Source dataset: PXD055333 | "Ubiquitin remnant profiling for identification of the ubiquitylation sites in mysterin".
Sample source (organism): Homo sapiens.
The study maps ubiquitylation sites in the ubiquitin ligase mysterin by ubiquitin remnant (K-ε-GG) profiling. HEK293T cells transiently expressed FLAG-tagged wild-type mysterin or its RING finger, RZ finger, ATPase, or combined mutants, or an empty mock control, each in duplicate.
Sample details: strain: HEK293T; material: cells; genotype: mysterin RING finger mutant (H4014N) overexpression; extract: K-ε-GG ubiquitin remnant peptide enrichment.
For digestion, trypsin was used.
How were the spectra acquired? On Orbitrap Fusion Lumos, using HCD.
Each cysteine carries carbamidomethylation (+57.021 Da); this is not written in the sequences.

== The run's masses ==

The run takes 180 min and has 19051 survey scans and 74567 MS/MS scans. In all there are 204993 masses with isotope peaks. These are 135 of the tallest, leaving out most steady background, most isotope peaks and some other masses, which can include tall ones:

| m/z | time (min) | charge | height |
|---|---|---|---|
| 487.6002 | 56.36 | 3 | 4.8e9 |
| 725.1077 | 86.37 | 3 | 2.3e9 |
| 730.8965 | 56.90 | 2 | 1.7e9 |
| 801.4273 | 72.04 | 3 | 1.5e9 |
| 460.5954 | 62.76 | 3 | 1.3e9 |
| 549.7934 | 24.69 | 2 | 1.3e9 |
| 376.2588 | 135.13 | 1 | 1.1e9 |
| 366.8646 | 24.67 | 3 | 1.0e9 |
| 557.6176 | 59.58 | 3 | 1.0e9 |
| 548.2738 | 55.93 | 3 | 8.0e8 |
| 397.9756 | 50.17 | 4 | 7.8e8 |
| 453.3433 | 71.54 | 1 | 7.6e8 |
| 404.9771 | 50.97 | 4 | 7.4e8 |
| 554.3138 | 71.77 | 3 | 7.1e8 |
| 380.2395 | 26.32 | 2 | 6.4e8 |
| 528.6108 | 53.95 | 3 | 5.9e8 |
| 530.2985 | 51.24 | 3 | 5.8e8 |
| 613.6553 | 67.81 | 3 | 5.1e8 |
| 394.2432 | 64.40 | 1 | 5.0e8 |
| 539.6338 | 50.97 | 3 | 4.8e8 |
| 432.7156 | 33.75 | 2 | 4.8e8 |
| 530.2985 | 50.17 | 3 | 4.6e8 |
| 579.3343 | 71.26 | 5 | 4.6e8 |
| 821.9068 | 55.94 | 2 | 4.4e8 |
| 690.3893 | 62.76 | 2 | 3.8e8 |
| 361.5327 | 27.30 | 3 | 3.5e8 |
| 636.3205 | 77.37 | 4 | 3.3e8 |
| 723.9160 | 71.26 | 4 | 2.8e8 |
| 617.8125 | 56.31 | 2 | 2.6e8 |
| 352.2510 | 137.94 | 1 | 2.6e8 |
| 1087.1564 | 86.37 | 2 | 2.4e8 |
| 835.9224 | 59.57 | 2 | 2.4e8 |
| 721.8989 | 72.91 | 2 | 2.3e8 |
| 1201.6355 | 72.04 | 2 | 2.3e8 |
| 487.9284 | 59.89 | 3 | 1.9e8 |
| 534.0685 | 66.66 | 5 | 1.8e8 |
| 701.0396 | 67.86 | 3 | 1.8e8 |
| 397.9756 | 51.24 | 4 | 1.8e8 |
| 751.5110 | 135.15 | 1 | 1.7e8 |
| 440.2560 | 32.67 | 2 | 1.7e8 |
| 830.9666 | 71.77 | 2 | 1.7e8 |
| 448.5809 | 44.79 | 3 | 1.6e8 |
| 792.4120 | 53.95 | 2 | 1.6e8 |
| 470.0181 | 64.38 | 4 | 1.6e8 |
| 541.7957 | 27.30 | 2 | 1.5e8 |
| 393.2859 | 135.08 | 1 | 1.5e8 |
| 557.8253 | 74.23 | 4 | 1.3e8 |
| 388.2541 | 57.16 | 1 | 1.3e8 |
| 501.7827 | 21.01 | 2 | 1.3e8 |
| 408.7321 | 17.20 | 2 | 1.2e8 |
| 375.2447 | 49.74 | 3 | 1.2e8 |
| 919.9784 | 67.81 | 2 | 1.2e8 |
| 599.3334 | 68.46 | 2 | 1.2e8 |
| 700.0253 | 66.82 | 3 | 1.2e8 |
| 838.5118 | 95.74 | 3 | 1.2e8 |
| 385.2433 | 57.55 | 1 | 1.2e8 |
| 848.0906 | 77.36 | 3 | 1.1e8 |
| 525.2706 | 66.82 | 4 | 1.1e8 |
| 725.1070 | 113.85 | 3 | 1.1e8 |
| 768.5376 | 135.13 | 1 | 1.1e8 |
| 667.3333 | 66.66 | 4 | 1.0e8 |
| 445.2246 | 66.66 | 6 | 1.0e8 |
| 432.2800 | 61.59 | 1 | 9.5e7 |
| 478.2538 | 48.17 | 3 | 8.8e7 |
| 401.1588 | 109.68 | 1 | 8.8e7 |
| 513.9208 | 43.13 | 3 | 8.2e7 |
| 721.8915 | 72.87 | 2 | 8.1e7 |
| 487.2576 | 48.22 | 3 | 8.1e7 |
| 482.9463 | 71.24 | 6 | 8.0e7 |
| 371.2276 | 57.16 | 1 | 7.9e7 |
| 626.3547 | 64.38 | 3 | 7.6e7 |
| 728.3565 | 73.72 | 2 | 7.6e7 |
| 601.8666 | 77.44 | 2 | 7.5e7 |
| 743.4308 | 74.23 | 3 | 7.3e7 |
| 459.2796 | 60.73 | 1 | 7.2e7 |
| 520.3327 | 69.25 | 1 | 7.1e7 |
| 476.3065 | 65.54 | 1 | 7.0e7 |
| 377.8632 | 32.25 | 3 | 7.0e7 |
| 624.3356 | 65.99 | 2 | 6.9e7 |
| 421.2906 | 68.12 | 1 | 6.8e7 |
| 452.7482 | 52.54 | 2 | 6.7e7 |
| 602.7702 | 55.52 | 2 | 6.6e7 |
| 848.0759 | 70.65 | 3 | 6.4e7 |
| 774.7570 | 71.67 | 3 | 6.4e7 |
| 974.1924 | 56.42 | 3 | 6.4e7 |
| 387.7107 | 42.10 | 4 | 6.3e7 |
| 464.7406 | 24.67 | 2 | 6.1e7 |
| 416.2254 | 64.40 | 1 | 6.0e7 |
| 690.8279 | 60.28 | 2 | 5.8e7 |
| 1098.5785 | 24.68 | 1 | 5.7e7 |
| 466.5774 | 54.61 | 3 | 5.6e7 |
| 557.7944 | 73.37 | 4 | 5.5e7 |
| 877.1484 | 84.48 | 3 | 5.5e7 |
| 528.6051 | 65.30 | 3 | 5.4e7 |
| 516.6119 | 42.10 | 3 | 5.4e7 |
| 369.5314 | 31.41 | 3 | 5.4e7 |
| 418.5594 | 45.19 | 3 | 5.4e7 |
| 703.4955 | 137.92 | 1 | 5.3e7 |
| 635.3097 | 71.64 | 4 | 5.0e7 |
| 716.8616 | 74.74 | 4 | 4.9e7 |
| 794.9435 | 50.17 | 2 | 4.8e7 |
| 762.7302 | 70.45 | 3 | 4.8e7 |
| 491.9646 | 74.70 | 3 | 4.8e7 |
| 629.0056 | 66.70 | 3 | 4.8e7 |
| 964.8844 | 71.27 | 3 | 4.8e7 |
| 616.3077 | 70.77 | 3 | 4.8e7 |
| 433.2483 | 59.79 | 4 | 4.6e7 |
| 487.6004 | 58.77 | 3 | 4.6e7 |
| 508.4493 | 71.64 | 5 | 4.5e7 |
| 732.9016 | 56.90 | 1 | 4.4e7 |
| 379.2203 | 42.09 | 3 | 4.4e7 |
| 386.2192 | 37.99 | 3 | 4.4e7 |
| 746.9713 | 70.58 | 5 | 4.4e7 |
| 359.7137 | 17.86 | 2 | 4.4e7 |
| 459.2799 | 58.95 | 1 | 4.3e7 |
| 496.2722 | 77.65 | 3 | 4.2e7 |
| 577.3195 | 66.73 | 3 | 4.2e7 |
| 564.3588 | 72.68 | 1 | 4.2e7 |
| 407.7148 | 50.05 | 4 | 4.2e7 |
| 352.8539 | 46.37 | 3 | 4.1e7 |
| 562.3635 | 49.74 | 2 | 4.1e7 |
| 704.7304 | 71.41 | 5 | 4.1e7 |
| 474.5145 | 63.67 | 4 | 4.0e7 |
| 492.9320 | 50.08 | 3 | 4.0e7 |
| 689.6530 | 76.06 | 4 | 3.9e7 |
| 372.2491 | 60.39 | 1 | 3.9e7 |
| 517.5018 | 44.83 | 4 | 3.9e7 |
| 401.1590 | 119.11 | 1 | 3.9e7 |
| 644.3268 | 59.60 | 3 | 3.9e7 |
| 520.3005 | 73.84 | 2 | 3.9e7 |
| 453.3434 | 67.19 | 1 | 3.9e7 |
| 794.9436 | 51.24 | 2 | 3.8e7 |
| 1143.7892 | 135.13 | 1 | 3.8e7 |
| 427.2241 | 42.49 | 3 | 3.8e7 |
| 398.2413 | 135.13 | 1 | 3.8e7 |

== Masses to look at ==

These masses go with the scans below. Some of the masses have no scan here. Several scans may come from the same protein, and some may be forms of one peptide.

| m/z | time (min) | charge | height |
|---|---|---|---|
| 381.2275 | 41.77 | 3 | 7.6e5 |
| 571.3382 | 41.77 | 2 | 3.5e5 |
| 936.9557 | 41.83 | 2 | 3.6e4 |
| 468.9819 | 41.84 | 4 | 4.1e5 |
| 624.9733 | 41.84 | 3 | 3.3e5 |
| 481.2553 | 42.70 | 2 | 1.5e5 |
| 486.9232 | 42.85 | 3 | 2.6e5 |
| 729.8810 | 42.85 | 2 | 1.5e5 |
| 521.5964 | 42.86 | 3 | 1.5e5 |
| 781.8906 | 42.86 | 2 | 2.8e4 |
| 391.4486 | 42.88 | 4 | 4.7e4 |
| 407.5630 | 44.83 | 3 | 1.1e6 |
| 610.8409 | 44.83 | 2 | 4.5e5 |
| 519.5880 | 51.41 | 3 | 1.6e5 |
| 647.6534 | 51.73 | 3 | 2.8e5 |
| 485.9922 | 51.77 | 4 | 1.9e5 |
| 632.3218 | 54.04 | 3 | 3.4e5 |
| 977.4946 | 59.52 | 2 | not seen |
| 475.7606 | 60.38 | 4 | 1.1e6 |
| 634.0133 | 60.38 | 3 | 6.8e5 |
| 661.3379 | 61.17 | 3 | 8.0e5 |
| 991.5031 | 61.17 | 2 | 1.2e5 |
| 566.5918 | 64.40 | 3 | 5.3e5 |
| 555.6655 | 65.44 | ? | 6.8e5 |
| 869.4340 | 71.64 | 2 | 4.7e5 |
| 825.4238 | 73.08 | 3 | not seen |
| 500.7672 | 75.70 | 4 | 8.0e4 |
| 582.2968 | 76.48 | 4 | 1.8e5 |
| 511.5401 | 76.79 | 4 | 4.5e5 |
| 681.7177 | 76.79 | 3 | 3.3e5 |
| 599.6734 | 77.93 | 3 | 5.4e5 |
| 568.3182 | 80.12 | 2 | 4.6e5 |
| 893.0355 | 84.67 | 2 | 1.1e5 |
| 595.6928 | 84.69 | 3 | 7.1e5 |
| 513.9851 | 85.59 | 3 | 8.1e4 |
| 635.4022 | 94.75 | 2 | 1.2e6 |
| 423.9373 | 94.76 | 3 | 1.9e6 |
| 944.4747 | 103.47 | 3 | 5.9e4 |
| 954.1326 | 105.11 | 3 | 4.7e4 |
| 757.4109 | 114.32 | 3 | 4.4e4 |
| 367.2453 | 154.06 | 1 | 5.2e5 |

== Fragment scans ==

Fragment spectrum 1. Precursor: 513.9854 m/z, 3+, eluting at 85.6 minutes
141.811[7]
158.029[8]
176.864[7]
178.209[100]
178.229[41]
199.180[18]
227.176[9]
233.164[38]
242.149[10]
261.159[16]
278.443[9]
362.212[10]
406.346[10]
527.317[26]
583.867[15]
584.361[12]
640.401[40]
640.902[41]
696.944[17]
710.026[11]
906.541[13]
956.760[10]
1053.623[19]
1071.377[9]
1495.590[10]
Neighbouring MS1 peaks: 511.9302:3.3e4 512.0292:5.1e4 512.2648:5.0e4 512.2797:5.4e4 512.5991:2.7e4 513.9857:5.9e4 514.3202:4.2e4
Sequence: FLLLFTFLKKNR (very likely, 90%)
Source protein: ATP-dependent RNA helicase DDX18 (DDX18, Q9NVP1)
Peaks accounted for: {"1053.62": "y8", "527.32": "y8++", "583.87": "y9++", "640.40": "y10++", "696.94": "y11++", "261.16": "b2", "233.16": "a2", "640.90": "y10++ iso1"}

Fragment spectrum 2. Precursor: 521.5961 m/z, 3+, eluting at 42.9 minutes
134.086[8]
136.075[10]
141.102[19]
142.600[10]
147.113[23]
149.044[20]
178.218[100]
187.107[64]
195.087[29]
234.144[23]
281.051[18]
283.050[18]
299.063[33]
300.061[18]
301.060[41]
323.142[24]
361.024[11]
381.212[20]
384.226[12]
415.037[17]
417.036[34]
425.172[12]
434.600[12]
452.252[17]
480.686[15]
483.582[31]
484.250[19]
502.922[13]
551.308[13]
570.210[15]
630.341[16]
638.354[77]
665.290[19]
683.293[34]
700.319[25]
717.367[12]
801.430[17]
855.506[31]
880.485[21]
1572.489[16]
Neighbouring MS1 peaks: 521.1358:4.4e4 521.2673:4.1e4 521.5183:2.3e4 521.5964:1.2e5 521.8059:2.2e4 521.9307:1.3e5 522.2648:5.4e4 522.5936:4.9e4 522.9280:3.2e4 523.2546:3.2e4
Sequence: GHQCSLK[+114.0429]SVAFSK (near certain, 99%)
Source protein: Denticleless protein homolog (DTL, Q9NZJ0)
Peaks accounted for: {"147.11": "y1", "234.14": "y2", "381.21": "y3", "452.25": "y4", "551.31": "y5", "638.35": "y6", "880.49": "y7", "195.09": "b2", "323.14": "b3", "570.21": "b5", "683.29": "b6", "665.29": "b6-H2O", "700.32": "b12-NH3++"}

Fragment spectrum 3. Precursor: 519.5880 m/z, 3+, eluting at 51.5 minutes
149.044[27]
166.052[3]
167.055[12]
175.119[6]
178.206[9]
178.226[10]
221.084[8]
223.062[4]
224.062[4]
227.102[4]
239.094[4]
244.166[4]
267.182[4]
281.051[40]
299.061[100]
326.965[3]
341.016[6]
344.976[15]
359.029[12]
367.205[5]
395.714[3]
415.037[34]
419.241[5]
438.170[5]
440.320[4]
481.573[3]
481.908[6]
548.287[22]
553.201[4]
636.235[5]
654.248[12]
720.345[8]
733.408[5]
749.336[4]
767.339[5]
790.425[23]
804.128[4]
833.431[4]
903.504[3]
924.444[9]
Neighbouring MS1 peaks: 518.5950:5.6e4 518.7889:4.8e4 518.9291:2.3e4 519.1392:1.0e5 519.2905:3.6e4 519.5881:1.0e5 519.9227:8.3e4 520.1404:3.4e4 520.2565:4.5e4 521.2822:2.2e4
Sequence: HGNEDTIK[+114.0429]EMLR (near certain, 99%)
Source protein: Pre-mRNA-splicing factor SYF1 (XAB2, Q9HCS7)
Peaks accounted for: {"175.12": "y1", "419.24": "y3", "548.29": "y4", "790.43": "y5", "395.71": "y5++", "903.50": "y6", "438.17": "b4", "553.20": "b5", "654.25": "b6", "767.34": "b7", "636.24": "b6-H2O", "749.34": "b7-H2O"}

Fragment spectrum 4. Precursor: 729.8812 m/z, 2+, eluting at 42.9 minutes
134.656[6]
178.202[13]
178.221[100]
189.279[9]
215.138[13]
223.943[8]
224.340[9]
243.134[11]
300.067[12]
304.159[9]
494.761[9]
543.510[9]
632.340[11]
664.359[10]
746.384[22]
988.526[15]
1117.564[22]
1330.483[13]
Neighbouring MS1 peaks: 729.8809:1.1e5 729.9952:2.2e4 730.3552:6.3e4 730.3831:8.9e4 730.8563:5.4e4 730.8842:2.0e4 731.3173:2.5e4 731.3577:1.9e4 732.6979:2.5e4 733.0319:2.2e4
Sequence: ELVEK[+114.0429]NSQLER (near certain, 99%)
Source protein: TSC22 domain family protein 3 (TSC22D3, Q99576)
Peaks accounted for: {"304.16": "y2", "632.34": "y5", "746.38": "y6", "988.53": "y7", "494.76": "y7++", "1117.56": "y8", "243.13": "b2", "215.14": "a2"}

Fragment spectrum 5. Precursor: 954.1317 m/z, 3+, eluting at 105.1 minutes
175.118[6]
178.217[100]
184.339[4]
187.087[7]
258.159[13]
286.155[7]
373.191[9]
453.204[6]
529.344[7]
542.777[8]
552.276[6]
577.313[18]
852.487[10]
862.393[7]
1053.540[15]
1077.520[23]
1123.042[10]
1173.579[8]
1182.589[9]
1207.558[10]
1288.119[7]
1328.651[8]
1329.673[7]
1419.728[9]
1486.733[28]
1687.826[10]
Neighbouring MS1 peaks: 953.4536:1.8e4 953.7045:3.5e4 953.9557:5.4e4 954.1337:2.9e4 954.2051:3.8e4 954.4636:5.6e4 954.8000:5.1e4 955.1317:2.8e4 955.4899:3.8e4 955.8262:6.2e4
Sequence: VWSMLADLEESLGTFQSTK[+114.0429]AVYDR (very likely, 90%)
Source protein: Pre-mRNA-splicing factor SYF1 (XAB2, Q9HCS7)
Peaks accounted for: {"175.12": "y1", "453.20": "y3", "552.28": "y4", "1053.54": "y8", "1328.65": "y10", "1486.73": "y12", "1288.12": "y22++", "286.16": "b2", "373.19": "b3", "258.16": "a2"}

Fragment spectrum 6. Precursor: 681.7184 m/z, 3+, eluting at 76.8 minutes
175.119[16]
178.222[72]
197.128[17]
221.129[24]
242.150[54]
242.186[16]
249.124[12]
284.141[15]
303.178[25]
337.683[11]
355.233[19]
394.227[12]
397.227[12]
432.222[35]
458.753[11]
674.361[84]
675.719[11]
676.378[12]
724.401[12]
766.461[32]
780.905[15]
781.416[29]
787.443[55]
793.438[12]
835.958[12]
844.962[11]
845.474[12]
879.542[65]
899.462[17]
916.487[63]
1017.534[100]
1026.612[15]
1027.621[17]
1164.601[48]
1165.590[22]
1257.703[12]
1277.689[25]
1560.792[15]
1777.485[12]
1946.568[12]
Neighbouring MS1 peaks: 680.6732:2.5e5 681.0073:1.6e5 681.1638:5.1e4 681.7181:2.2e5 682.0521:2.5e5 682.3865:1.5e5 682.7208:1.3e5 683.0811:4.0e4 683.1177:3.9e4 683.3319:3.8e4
Sequence: GALLKPWLFTEIK[+114.0429]EQR (near certain, 99%)
Source protein: tRNA-dihydrouridine(47) synthase [NAD(P)(+)]-like (DUS3L, Q96G46)
Peaks accounted for: {"175.12": "y1", "303.18": "y2", "432.22": "y3", "674.36": "y4", "337.68": "y4++", "787.44": "y5", "394.23": "y5++", "916.49": "y6", "458.75": "y6++", "1017.53": "y7", "1164.60": "y8", "1277.69": "y9", "780.91": "y11++", "844.96": "y12++", "242.15": "b3", "355.23": "b4", "766.46": "b7", "879.54": "b8", "1026.61": "b9", "899.46": "y6-NH3", "835.96": "y12-H2O++", "675.72": "p-H2O+++", "221.13": "int. FT-CO", "242.19": "int. LK", "249.12": "int. FT", "284.14": "int. PW", "397.23": "int. PWL", "1027.62": "b9 iso1"}

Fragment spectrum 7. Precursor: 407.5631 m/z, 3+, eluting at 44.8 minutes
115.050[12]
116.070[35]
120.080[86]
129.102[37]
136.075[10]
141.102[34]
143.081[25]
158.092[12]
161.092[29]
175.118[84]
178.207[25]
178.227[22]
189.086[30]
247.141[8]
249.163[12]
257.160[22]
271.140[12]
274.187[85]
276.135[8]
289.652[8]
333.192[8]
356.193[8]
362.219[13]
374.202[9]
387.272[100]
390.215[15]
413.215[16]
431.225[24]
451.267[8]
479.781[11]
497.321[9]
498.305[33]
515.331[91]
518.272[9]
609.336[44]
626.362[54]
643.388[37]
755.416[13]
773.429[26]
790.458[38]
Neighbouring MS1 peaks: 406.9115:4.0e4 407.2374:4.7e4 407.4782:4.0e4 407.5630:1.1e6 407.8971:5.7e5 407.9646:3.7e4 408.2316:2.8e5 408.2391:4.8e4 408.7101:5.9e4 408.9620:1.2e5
Sequence: STK[+114.0429]FQQIVR (near certain, 99%)
Source protein: tRNA-dihydrouridine(47) synthase [NAD(P)(+)]-like (DUS3L, Q96G46)
Peaks accounted for: {"175.12": "y1", "274.19": "y2", "387.27": "y3", "515.33": "y4", "643.39": "y5", "790.46": "y6", "189.09": "b2", "431.23": "b3", "289.65": "b4++", "158.09": "y1-NH3", "257.16": "y2-NH3", "497.32": "y4-H2O", "498.31": "y4-NH3", "626.36": "y5-NH3", "773.43": "y6-NH3", "413.22": "b3-H2O", "161.09": "a2", "276.14": "int. FQ", "362.22": "int. K[+114.0429]F-CO", "390.22": "int. K[+114.0429]F", "518.27": "int. K[+114.0429]FQ", "120.08": "immonium F"}

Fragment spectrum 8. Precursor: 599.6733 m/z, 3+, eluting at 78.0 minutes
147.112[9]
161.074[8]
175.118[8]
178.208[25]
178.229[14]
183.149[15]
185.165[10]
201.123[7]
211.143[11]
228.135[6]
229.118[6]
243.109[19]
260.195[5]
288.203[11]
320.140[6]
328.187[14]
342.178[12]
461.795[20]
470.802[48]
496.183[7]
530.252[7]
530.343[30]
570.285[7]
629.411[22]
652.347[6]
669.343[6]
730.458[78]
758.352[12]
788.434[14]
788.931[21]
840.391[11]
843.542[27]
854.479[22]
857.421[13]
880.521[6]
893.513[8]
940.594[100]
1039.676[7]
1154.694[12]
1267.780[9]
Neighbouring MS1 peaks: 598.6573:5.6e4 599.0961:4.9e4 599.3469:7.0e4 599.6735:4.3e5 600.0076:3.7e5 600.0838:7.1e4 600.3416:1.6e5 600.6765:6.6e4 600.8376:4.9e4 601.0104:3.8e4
Sequence: GMNQVLDVPLTVK[+114.0429]IR (near certain, 99%)
Source protein: tRNA-dihydrouridine(47) synthase [NAD(P)(+)]-like (DUS3L, Q96G46)
Peaks accounted for: {"175.12": "y1", "288.20": "y2", "530.34": "y3", "629.41": "y4", "730.46": "y5", "843.54": "y6", "940.59": "y7", "470.80": "y7++", "1154.69": "y9", "1267.78": "y10", "758.35": "b7", "857.42": "b8", "461.80": "y7-H2O++", "840.39": "b8-NH3", "161.07": "a2", "183.15": "int. PL-CO", "201.12": "int. TV", "211.14": "int. PL", "228.14": "int. QV", "229.12": "int. LD", "243.11": "int. NQ", "328.19": "int. VLD", "342.18": "int. NQV"}

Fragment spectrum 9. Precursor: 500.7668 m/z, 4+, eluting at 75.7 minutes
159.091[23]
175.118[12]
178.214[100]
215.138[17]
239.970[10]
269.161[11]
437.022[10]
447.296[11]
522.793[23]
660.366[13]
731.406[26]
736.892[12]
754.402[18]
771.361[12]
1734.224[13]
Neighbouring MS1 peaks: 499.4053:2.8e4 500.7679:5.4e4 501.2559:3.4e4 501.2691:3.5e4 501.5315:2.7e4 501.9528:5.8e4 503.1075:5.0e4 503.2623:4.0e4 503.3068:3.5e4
Sequence: PSETLWEIAK[+114.0429]AEVEKR (very likely, 90%)
Source protein: Cytoplasmic dynein 2 light intermediate chain 1 (DYNC2LI1, Q8TCX1)
Peaks accounted for: {"175.12": "y1", "660.37": "y5", "731.41": "y6", "522.79": "y8++", "736.89": "y11++", "159.09": "immonium W"}

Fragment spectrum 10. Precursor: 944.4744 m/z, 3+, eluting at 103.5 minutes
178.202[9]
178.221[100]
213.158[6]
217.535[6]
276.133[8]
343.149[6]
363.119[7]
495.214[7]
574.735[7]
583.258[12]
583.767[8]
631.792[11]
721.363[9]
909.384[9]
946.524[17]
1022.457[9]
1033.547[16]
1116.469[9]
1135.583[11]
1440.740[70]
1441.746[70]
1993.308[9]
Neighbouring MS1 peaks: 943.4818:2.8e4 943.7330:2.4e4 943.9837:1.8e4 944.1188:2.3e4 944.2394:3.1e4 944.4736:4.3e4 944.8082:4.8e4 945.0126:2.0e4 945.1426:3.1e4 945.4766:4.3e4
Sequence: QK[+114.0429]CSSAFQNLLPFYSPVVEDFIK (toss-up, 60%)
Source protein: Protein SAAL1 (SAAL1, Q96ER3), if the peptide is right
Peaks accounted for: {"946.52": "y8", "1033.55": "y9", "1440.74": "y12", "583.26": "b9++", "574.74": "b9-NH3++", "1441.75": "y12 iso1"}

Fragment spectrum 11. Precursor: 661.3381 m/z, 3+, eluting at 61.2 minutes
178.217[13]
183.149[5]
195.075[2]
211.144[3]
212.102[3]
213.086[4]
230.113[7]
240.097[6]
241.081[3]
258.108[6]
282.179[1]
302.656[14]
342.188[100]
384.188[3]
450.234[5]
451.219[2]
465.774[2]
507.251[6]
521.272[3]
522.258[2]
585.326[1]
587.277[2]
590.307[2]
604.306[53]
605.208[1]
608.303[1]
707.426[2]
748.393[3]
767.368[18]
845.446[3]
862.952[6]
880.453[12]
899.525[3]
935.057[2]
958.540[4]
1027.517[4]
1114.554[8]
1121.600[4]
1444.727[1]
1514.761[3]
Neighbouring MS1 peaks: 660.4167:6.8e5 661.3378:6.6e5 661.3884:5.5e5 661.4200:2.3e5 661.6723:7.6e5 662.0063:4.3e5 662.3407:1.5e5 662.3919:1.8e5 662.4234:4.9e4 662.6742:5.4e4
Sequence: QEPIASK[+114.0429]SFLYPGSSTR (near certain, 99%)
Source protein: Denticleless protein homolog (DTL, Q9NZJ0)
Peaks accounted for: {"450.23": "y4", "507.25": "y5", "604.31": "y6", "302.66": "y6++", "767.37": "y7", "384.19": "y7++", "880.45": "y8", "1027.52": "y9", "1114.55": "y10", "1514.76": "y13", "862.95": "y15++", "258.11": "b2", "587.28": "y6-NH3", "240.10": "b2-H2O", "241.08": "b2-NH3", "451.22": "b4-NH3", "521.27": "b5-H2O", "522.26": "b5-NH3", "608.30": "b6-H2O", "230.11": "a2", "183.15": "int. PI-CO", "211.14": "int. PI", "282.18": "int. PIA"}

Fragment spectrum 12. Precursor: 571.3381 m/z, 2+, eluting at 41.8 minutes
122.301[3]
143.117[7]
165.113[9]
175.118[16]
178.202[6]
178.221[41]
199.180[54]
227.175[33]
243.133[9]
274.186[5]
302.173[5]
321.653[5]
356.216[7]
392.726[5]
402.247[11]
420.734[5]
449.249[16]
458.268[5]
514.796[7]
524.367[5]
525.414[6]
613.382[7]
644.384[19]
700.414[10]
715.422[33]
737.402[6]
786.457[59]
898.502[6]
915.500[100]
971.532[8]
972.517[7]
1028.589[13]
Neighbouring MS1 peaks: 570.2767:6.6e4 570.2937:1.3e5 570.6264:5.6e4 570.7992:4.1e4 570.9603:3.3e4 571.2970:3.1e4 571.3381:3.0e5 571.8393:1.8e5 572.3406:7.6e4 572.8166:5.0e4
Sequence: ILEAAK[+114.0429]QVR (near certain, 99%)
Source protein: Protein SAAL1 (SAAL1, Q96ER3)
Peaks accounted for: {"175.12": "y1", "274.19": "y2", "402.25": "y3", "644.38": "y4", "715.42": "y5", "786.46": "y6", "915.50": "y7", "1028.59": "y8", "514.80": "y8++", "227.18": "b2", "356.22": "b3", "449.25": "y7-H2O++", "199.18": "a2", "243.13": "int. LE"}

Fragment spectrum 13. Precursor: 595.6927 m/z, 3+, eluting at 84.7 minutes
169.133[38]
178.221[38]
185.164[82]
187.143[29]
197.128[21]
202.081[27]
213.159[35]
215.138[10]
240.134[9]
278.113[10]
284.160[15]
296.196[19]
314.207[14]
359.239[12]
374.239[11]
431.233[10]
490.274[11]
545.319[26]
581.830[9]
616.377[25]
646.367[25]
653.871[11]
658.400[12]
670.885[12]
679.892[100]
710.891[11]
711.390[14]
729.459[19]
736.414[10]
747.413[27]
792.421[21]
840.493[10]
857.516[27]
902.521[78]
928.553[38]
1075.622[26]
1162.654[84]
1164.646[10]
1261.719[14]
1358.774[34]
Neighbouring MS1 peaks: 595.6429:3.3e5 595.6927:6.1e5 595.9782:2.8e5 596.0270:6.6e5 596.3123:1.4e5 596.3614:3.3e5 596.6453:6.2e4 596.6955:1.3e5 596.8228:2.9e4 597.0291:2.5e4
Sequence: LVTLPVSFAQLK[+114.0429]NLK (near certain, 99%)
Source protein: Leucine-rich repeat-containing protein 59 (LRRC59, Q96AG4)
Peaks accounted for: {"374.24": "y3", "616.38": "y4", "729.46": "y5", "1075.62": "y8", "1162.65": "y9", "581.83": "y9++", "1261.72": "y10", "1358.77": "y11", "679.89": "y11++", "213.16": "b2", "314.21": "b3", "857.52": "b8", "928.55": "b9", "840.49": "y6-NH3", "670.89": "y11-H2O++", "296.20": "b3-H2O", "185.16": "a2", "169.13": "int. PV-CO", "187.14": "int. TL-CO", "197.13": "int. PV", "215.14": "int. TL", "284.16": "int. PVS"}

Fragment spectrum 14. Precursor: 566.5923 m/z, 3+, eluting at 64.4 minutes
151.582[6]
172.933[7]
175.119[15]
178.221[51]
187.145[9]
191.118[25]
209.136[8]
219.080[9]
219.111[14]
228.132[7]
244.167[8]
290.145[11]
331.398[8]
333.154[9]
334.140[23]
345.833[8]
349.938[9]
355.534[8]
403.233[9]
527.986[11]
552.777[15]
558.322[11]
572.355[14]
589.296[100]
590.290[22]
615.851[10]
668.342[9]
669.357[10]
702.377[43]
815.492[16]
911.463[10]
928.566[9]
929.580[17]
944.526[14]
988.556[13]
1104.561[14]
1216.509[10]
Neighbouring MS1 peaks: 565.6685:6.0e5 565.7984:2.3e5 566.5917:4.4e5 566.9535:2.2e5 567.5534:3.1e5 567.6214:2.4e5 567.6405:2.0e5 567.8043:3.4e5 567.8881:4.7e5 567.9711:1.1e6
Sequence: FADMECK[+114.0429]LGEIDR (near certain, 99%)
Source protein: Pre-mRNA-splicing factor SYF1 (XAB2, Q9HCS7)
Peaks accounted for: {"175.12": "y1", "290.15": "y2", "403.23": "y3", "589.30": "y5", "702.38": "y6", "944.53": "y7", "1104.56": "y8", "552.78": "y8++", "219.11": "b2", "334.14": "b3", "191.12": "a2"}

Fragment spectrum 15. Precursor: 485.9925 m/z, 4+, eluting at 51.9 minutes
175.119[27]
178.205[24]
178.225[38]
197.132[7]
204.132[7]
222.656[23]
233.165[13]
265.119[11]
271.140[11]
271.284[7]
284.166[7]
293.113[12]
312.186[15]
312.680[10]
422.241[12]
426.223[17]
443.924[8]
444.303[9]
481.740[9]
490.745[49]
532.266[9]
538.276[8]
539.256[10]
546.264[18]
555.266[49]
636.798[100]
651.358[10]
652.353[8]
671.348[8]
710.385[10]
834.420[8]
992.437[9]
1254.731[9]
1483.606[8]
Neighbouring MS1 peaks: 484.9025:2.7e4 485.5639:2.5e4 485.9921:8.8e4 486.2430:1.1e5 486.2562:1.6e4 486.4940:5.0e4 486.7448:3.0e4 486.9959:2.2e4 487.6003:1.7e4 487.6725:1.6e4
Sequence: QK[+114.0429]QGIYEEYEDIRR (very likely, 90%)
Source protein: Tyrosine-protein phosphatase non-receptor type 9 (PTPN9, P43378)
Peaks accounted for: {"175.12": "y1", "444.30": "y3", "222.66": "y3++", "426.22": "y6++", "490.75": "y7++", "555.27": "y8++", "636.80": "y9++", "671.35": "y5-NH3", "834.42": "y6-NH3", "546.26": "y8-H2O++", "538.28": "b4-H2O", "539.26": "b4-NH3", "651.36": "b5-H2O", "481.74": "p-NH3++++", "265.12": "int. YE-CO", "293.11": "int. YE"}

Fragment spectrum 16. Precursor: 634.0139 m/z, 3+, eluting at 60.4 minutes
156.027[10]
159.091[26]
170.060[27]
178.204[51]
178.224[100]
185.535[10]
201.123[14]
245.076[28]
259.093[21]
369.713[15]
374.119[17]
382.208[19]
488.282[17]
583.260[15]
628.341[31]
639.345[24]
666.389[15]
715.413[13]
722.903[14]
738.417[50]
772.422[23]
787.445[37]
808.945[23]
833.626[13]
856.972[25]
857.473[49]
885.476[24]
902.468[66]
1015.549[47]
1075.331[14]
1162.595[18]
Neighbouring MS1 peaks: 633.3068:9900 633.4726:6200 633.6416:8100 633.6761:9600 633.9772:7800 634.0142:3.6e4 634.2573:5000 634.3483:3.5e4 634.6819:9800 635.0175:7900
Sequence: DLKPANVFLDGK[+114.0429]QNVK (very likely, 90%)
Source protein: Serine/threonine-protein kinase Nek2 (NEK2, P51955)
Peaks accounted for: {"488.28": "y4", "787.45": "y6", "902.47": "y7", "1015.55": "y8", "772.42": "y13++", "639.35": "b6", "738.42": "b7", "369.71": "b7++", "885.48": "b8", "201.12": "a2", "628.34": "p-NH3+++", "382.21": "int. PANV"}

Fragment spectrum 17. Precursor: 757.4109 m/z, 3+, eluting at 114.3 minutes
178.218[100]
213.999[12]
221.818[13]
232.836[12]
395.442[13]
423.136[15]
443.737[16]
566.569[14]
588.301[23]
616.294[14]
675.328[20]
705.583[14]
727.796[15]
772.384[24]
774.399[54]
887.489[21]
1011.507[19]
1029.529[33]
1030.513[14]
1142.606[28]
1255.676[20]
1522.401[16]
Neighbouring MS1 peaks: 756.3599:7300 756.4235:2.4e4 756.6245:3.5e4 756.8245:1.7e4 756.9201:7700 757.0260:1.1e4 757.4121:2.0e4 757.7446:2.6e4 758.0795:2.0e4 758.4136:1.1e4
Sequence: HW[+31.9898]LFGVLSGLIQIVSPENTK (long shot, 35%)
Source protein: Protein SAAL1 (SAAL1, Q96ER3), if the peptide is right
Peaks accounted for: {"588.30": "y5", "675.33": "y6", "774.40": "y7", "887.49": "y8", "616.29": "b4", "772.38": "b6", "1029.53": "b9", "1142.61": "b10", "1255.68": "b11", "1011.51": "b9-H2O"}

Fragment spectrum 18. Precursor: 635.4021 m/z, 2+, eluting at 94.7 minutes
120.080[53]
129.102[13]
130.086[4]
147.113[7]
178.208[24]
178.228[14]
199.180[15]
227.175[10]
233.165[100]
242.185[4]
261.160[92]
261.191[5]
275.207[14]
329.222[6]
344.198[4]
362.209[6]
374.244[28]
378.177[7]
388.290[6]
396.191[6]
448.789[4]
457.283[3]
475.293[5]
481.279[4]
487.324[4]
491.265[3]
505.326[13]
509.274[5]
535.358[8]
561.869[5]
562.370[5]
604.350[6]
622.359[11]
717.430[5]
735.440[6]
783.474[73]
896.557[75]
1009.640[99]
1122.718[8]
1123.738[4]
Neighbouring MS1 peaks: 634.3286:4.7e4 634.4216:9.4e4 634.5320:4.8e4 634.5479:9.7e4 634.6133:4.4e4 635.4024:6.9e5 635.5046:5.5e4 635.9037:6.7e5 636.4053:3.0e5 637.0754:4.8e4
Against scan 1, the neutral mass is about 270.14 Da lighter. The peaks in common include scan 1's b2. Shifted by that mass, divided by the ion's charge: scan 1's y8 to 783.47 (y6 here), y9++ to 448.79 (y7++ here), y10++ to 505.33 (y8++ here), y11++ to 561.87 (y9++ here).
Sequence: FLLLFTFLKK (near certain, 99%)
Source protein: ATP-dependent RNA helicase DDX18 (DDX18, Q9NVP1)
Peaks accounted for: {"147.11": "y1", "275.21": "y2", "388.29": "y3", "535.36": "y4", "783.47": "y6", "896.56": "y7", "448.79": "y7++", "1009.64": "y8", "505.33": "y8++", "1122.72": "y9", "561.87": "y9++", "261.16": "b2", "374.24": "b3", "487.32": "b4", "735.44": "b6", "129.10": "y1-H2O", "130.09": "y1-NH3", "717.43": "b6-H2O", "233.17": "a2", "199.18": "int. LL-CO", "227.18": "int. LL", "242.19": "int. LK", "344.20": "int. LFT-H2O", "362.21": "int. LFT", "378.18": "int. FTF-H2O", "396.19": "int. FTF", "475.29": "int. LLFT", "509.27": "int. LFTF", "120.08": "immonium F", "562.37": "y9++ iso1"}

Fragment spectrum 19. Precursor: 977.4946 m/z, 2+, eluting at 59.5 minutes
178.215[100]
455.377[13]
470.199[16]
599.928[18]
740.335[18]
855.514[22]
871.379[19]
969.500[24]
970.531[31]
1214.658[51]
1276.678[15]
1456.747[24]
Sequence: GSESHK[+114.0429]MIDLSGNPVLR (very likely, 90%)
Source protein: CDP-diacylglycerol--inositol 3-phosphatidyltransferase (CDIPT, O14735)
Peaks accounted for: {"855.51": "y8", "970.53": "y9", "1214.66": "y11", "740.34": "b6", "871.38": "b7"}

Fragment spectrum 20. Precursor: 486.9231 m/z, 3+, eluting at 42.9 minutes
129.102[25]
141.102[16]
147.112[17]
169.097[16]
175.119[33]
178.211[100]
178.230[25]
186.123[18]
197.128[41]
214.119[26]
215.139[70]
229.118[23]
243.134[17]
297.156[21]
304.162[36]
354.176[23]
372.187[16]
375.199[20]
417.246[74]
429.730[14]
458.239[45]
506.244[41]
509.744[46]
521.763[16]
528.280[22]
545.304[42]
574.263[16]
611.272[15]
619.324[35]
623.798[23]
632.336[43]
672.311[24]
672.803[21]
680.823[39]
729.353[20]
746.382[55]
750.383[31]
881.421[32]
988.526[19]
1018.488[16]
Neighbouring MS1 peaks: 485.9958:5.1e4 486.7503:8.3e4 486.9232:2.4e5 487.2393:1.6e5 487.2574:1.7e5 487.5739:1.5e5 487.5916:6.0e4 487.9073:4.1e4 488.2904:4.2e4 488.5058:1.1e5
Same neutral mass as scan 4, in a different charge state and at about the same time. Recurring here: that scan's b2, y2, y5, y6 and y7.
Sequence: ELVEK[+114.0429]NSQLER (near certain, 99%)
Source protein: TSC22 domain family protein 3 (TSC22D3, Q99576)
Peaks accounted for: {"175.12": "y1", "304.16": "y2", "417.25": "y3", "545.30": "y4", "632.34": "y5", "746.38": "y6", "988.53": "y7", "243.13": "b2", "521.76": "b8++", "528.28": "y4-NH3", "729.35": "y6-NH3", "215.14": "a2"}

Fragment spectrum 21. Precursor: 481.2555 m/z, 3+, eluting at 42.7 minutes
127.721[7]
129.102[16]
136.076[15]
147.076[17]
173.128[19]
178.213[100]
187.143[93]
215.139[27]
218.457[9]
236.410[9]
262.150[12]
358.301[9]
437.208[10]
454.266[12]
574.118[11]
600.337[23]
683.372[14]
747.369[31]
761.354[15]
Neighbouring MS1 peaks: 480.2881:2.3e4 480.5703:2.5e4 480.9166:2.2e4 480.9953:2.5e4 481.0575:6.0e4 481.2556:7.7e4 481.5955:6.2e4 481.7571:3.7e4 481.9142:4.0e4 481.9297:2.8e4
Sequence: no confident match

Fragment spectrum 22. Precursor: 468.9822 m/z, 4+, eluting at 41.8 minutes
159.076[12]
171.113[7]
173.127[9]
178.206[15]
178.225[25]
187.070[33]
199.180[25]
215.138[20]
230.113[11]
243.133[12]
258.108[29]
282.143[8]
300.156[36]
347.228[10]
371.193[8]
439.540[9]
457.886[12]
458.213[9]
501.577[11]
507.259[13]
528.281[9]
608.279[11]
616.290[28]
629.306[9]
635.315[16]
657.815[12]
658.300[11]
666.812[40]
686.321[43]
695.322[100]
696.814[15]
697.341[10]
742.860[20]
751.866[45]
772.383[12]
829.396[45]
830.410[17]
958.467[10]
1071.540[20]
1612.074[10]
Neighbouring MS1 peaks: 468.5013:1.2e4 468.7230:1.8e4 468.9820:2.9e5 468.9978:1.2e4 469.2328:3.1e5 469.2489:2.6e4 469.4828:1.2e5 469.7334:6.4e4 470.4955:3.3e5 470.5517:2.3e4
Sequence: AGELIGTCK[+114.0429]GHQCSLK (near certain, 99%)
Source protein: Denticleless protein homolog (DTL, Q9NZJ0)
Peaks accounted for: {"347.23": "y3", "507.26": "y4", "635.32": "y5", "772.38": "y6", "829.40": "y7", "1071.54": "y8", "616.29": "y9++", "666.81": "y10++", "695.32": "y11++", "751.87": "y12++", "501.58": "y12+++", "258.11": "b3", "371.19": "b4", "657.82": "y10-H2O++", "658.30": "y10-NH3++", "686.32": "y11-H2O++", "742.86": "y12-H2O++", "230.11": "a3", "159.08": "int. GT", "171.11": "int. IG", "187.07": "int. GE", "215.14": "int. EL-CO", "243.13": "int. EL", "282.14": "int. GEL-H2O", "300.16": "int. GEL"}

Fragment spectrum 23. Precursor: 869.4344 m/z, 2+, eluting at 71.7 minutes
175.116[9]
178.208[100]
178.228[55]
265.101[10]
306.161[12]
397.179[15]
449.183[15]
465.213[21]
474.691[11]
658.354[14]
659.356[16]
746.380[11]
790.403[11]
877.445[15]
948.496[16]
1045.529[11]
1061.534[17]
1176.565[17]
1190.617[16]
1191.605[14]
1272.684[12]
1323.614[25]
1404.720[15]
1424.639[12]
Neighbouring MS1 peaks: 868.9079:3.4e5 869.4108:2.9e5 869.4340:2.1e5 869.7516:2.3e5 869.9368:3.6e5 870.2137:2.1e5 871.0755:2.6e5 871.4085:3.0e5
Sequence: FWDVK[+114.0429]AGELIGTCK (very likely, 90%)
Source protein: Denticleless protein homolog (DTL, Q9NZJ0)
Peaks accounted for: {"465.21": "y4", "877.45": "y8", "1190.62": "y10", "1404.72": "y12", "449.18": "b3", "306.16": "a2"}

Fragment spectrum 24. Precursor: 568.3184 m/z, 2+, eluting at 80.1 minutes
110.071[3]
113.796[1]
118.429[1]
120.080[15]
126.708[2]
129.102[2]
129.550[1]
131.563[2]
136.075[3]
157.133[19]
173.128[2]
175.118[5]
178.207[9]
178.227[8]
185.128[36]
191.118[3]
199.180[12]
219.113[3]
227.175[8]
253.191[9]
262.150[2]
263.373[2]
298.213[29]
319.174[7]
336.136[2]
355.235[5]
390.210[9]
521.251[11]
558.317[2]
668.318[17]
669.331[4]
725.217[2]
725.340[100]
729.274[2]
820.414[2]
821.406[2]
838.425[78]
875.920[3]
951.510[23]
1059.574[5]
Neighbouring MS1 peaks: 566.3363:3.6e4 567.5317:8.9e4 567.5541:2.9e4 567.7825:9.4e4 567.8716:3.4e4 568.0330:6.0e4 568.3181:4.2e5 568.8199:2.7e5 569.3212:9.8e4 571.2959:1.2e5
Sequence: ALILGFMAGSR (near certain, 99%)
Source protein: Negative elongation factor A (NELFA, Q9H3P2)
Peaks accounted for: {"175.12": "y1", "262.15": "y2", "319.17": "y3", "390.21": "y4", "521.25": "y5", "668.32": "y6", "725.34": "y7", "838.43": "y8", "951.51": "y9", "185.13": "b2", "298.21": "b3", "820.41": "y8-H2O", "157.13": "a2", "199.18": "int. LI-CO", "227.18": "int. LI", "336.14": "int. GFM", "120.08": "immonium F"}

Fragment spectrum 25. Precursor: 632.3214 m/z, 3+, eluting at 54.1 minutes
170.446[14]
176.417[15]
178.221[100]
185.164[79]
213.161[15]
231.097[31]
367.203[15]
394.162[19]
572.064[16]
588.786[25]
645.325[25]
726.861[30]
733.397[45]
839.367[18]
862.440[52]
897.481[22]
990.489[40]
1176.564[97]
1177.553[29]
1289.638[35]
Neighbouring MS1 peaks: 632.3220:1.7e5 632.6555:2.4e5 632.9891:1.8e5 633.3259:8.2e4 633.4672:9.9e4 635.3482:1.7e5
Sequence: none found

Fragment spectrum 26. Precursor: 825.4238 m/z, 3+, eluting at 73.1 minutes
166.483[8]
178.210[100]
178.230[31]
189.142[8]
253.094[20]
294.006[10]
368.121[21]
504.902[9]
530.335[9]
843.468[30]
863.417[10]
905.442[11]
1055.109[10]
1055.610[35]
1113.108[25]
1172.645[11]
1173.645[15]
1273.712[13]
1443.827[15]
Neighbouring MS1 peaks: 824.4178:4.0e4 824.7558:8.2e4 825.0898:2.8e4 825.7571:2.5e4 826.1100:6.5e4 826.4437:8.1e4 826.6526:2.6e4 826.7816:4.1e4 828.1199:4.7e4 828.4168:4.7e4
Sequence: no peptide assigned

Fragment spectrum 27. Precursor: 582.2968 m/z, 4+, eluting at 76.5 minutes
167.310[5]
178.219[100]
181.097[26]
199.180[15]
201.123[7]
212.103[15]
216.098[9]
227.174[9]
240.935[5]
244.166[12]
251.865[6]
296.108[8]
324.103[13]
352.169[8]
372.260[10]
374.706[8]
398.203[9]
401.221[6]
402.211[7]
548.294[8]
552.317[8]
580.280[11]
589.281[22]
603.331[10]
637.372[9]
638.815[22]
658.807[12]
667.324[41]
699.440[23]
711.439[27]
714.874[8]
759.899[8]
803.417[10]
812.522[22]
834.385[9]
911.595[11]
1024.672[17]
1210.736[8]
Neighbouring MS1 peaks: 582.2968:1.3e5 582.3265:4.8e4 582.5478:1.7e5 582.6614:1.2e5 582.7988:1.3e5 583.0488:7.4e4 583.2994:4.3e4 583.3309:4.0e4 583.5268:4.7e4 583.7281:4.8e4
Sequence: FGFLTVTNLGVENMNHYK[+114.0429]K (likely, 80%); or FGFLTVTNLGVENMNHYKK[+114.0429] (long shot, 10%)
Source protein: Tyrosine-protein phosphatase non-receptor type 9 (PTPN9, P43378)
Peaks accounted for (first sequence): {"552.32": "y3", "803.42": "y5", "402.21": "y5++", "589.28": "y8++", "638.82": "y9++", "667.32": "y10++", "352.17": "b3", "580.28": "y8-H2O++", "658.81": "y10-NH3++", "714.87": "y11-H2O++", "548.29": "b5-H2O"}

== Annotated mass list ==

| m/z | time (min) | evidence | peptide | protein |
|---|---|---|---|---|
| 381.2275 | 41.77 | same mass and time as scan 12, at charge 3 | ILEAAK[+114.0429]QVR | SAAL1 |
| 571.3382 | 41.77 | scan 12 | ILEAAK[+114.0429]QVR | SAAL1 |
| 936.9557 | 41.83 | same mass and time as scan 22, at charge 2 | AGELIGTCK[+114.0429]GHQCSLK | DTL |
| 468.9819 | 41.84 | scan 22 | AGELIGTCK[+114.0429]GHQCSLK | DTL |
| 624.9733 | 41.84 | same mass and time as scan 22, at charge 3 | AGELIGTCK[+114.0429]GHQCSLK | DTL |
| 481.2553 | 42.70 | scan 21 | unassigned | - |
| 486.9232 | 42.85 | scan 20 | ELVEK[+114.0429]NSQLER | TSC22D3 |
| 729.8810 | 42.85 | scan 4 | ELVEK[+114.0429]NSQLER | TSC22D3 |
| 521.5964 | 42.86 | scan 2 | GHQCSLK[+114.0429]SVAFSK | DTL |
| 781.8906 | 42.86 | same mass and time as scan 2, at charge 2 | GHQCSLK[+114.0429]SVAFSK | DTL |
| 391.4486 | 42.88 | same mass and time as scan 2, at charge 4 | GHQCSLK[+114.0429]SVAFSK | DTL |
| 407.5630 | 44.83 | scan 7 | STK[+114.0429]FQQIVR | DUS3L |
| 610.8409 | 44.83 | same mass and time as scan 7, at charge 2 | STK[+114.0429]FQQIVR | DUS3L |
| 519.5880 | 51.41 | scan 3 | HGNEDTIK[+114.0429]EMLR | XAB2 |
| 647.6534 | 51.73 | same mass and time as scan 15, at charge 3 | QK[+114.0429]QGIYEEYEDIRR | PTPN9 |
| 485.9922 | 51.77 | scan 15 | QK[+114.0429]QGIYEEYEDIRR | PTPN9 |
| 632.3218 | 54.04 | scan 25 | unassigned | - |
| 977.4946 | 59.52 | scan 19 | GSESHK[+114.0429]MIDLSGNPVLR | CDIPT |
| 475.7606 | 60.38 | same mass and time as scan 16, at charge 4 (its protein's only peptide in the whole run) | DLKPANVFLDGK[+114.0429]QNVK | NEK2 (rests on one peptide) |
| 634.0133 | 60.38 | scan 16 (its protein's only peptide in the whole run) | DLKPANVFLDGK[+114.0429]QNVK | NEK2 (rests on one peptide) |
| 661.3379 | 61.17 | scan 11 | QEPIASK[+114.0429]SFLYPGSSTR | DTL |
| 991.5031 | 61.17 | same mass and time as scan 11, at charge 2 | QEPIASK[+114.0429]SFLYPGSSTR | DTL |
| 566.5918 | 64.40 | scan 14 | FADMECK[+114.0429]LGEIDR | XAB2 |
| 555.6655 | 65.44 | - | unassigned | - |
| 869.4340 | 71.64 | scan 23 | FWDVK[+114.0429]AGELIGTCK | DTL |
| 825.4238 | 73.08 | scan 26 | unassigned | - |
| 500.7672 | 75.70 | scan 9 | PSETLWEIAK[+114.0429]AEVEKR | DYNC2LI1 |
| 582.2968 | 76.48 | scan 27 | FGFLTVTNLGVENMNHYK[+114.0429]K (site uncertain) | PTPN9 |
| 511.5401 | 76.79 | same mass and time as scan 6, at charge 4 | GALLKPWLFTEIK[+114.0429]EQR | DUS3L |
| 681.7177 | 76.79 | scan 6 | GALLKPWLFTEIK[+114.0429]EQR | DUS3L |
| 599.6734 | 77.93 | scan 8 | GMNQVLDVPLTVK[+114.0429]IR | DUS3L |
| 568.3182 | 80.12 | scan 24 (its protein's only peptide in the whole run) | ALILGFMAGSR | NELFA (rests on one peptide) |
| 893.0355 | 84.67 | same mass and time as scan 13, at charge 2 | LVTLPVSFAQLK[+114.0429]NLK | LRRC59 |
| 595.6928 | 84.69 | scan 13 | LVTLPVSFAQLK[+114.0429]NLK | LRRC59 |
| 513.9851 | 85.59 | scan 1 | FLLLFTFLKKNR | DDX18 |
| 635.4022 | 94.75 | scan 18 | FLLLFTFLKK | DDX18 |
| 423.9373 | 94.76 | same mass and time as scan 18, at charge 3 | FLLLFTFLKK | DDX18 |
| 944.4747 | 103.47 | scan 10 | QK[+114.0429]CSSAFQNLLPFYSPVVEDFIK (uncertain) | SAAL1, if the peptide is right |
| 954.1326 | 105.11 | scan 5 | VWSMLADLEESLGTFQSTK[+114.0429]AVYDR | XAB2 |
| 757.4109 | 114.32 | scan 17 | HW[+31.9898]LFGVLSGLIQIVSPENTK (only a guess) | SAAL1, if the peptide is right |
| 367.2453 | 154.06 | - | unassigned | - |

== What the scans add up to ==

- Scans 1 and 18: 2 peptides of ATP-dependent RNA helicase DDX18 (DDX18, Q9NVP1). These scans cover residues 413-424 of its 670 residues.
- Scans 2, 11, 22 and 23: 4 peptides of Denticleless protein homolog (DTL, Q9NZJ0). These scans cover residues 124-150 and 254-270 of its 730 residues.
- Scans 3, 5 and 14: 3 peptides of Pre-mRNA-splicing factor SYF1 (XAB2, Q9HCS7). These scans cover residues 486-509, 671-683 and 714-725 of its 855 residues.
- Scans 6, 7 and 8: 3 peptides of tRNA-dihydrouridine(47) synthase [NAD(P)(+)]-like (DUS3L, Q96G46). These scans cover residues 414-437 and 522-537 of its 650 residues.
- Scans 15 and 27: 2 peptides of Tyrosine-protein phosphatase non-receptor type 9 (PTPN9, P43378). These scans cover residues 299-312 and 426-444 of its 593 residues.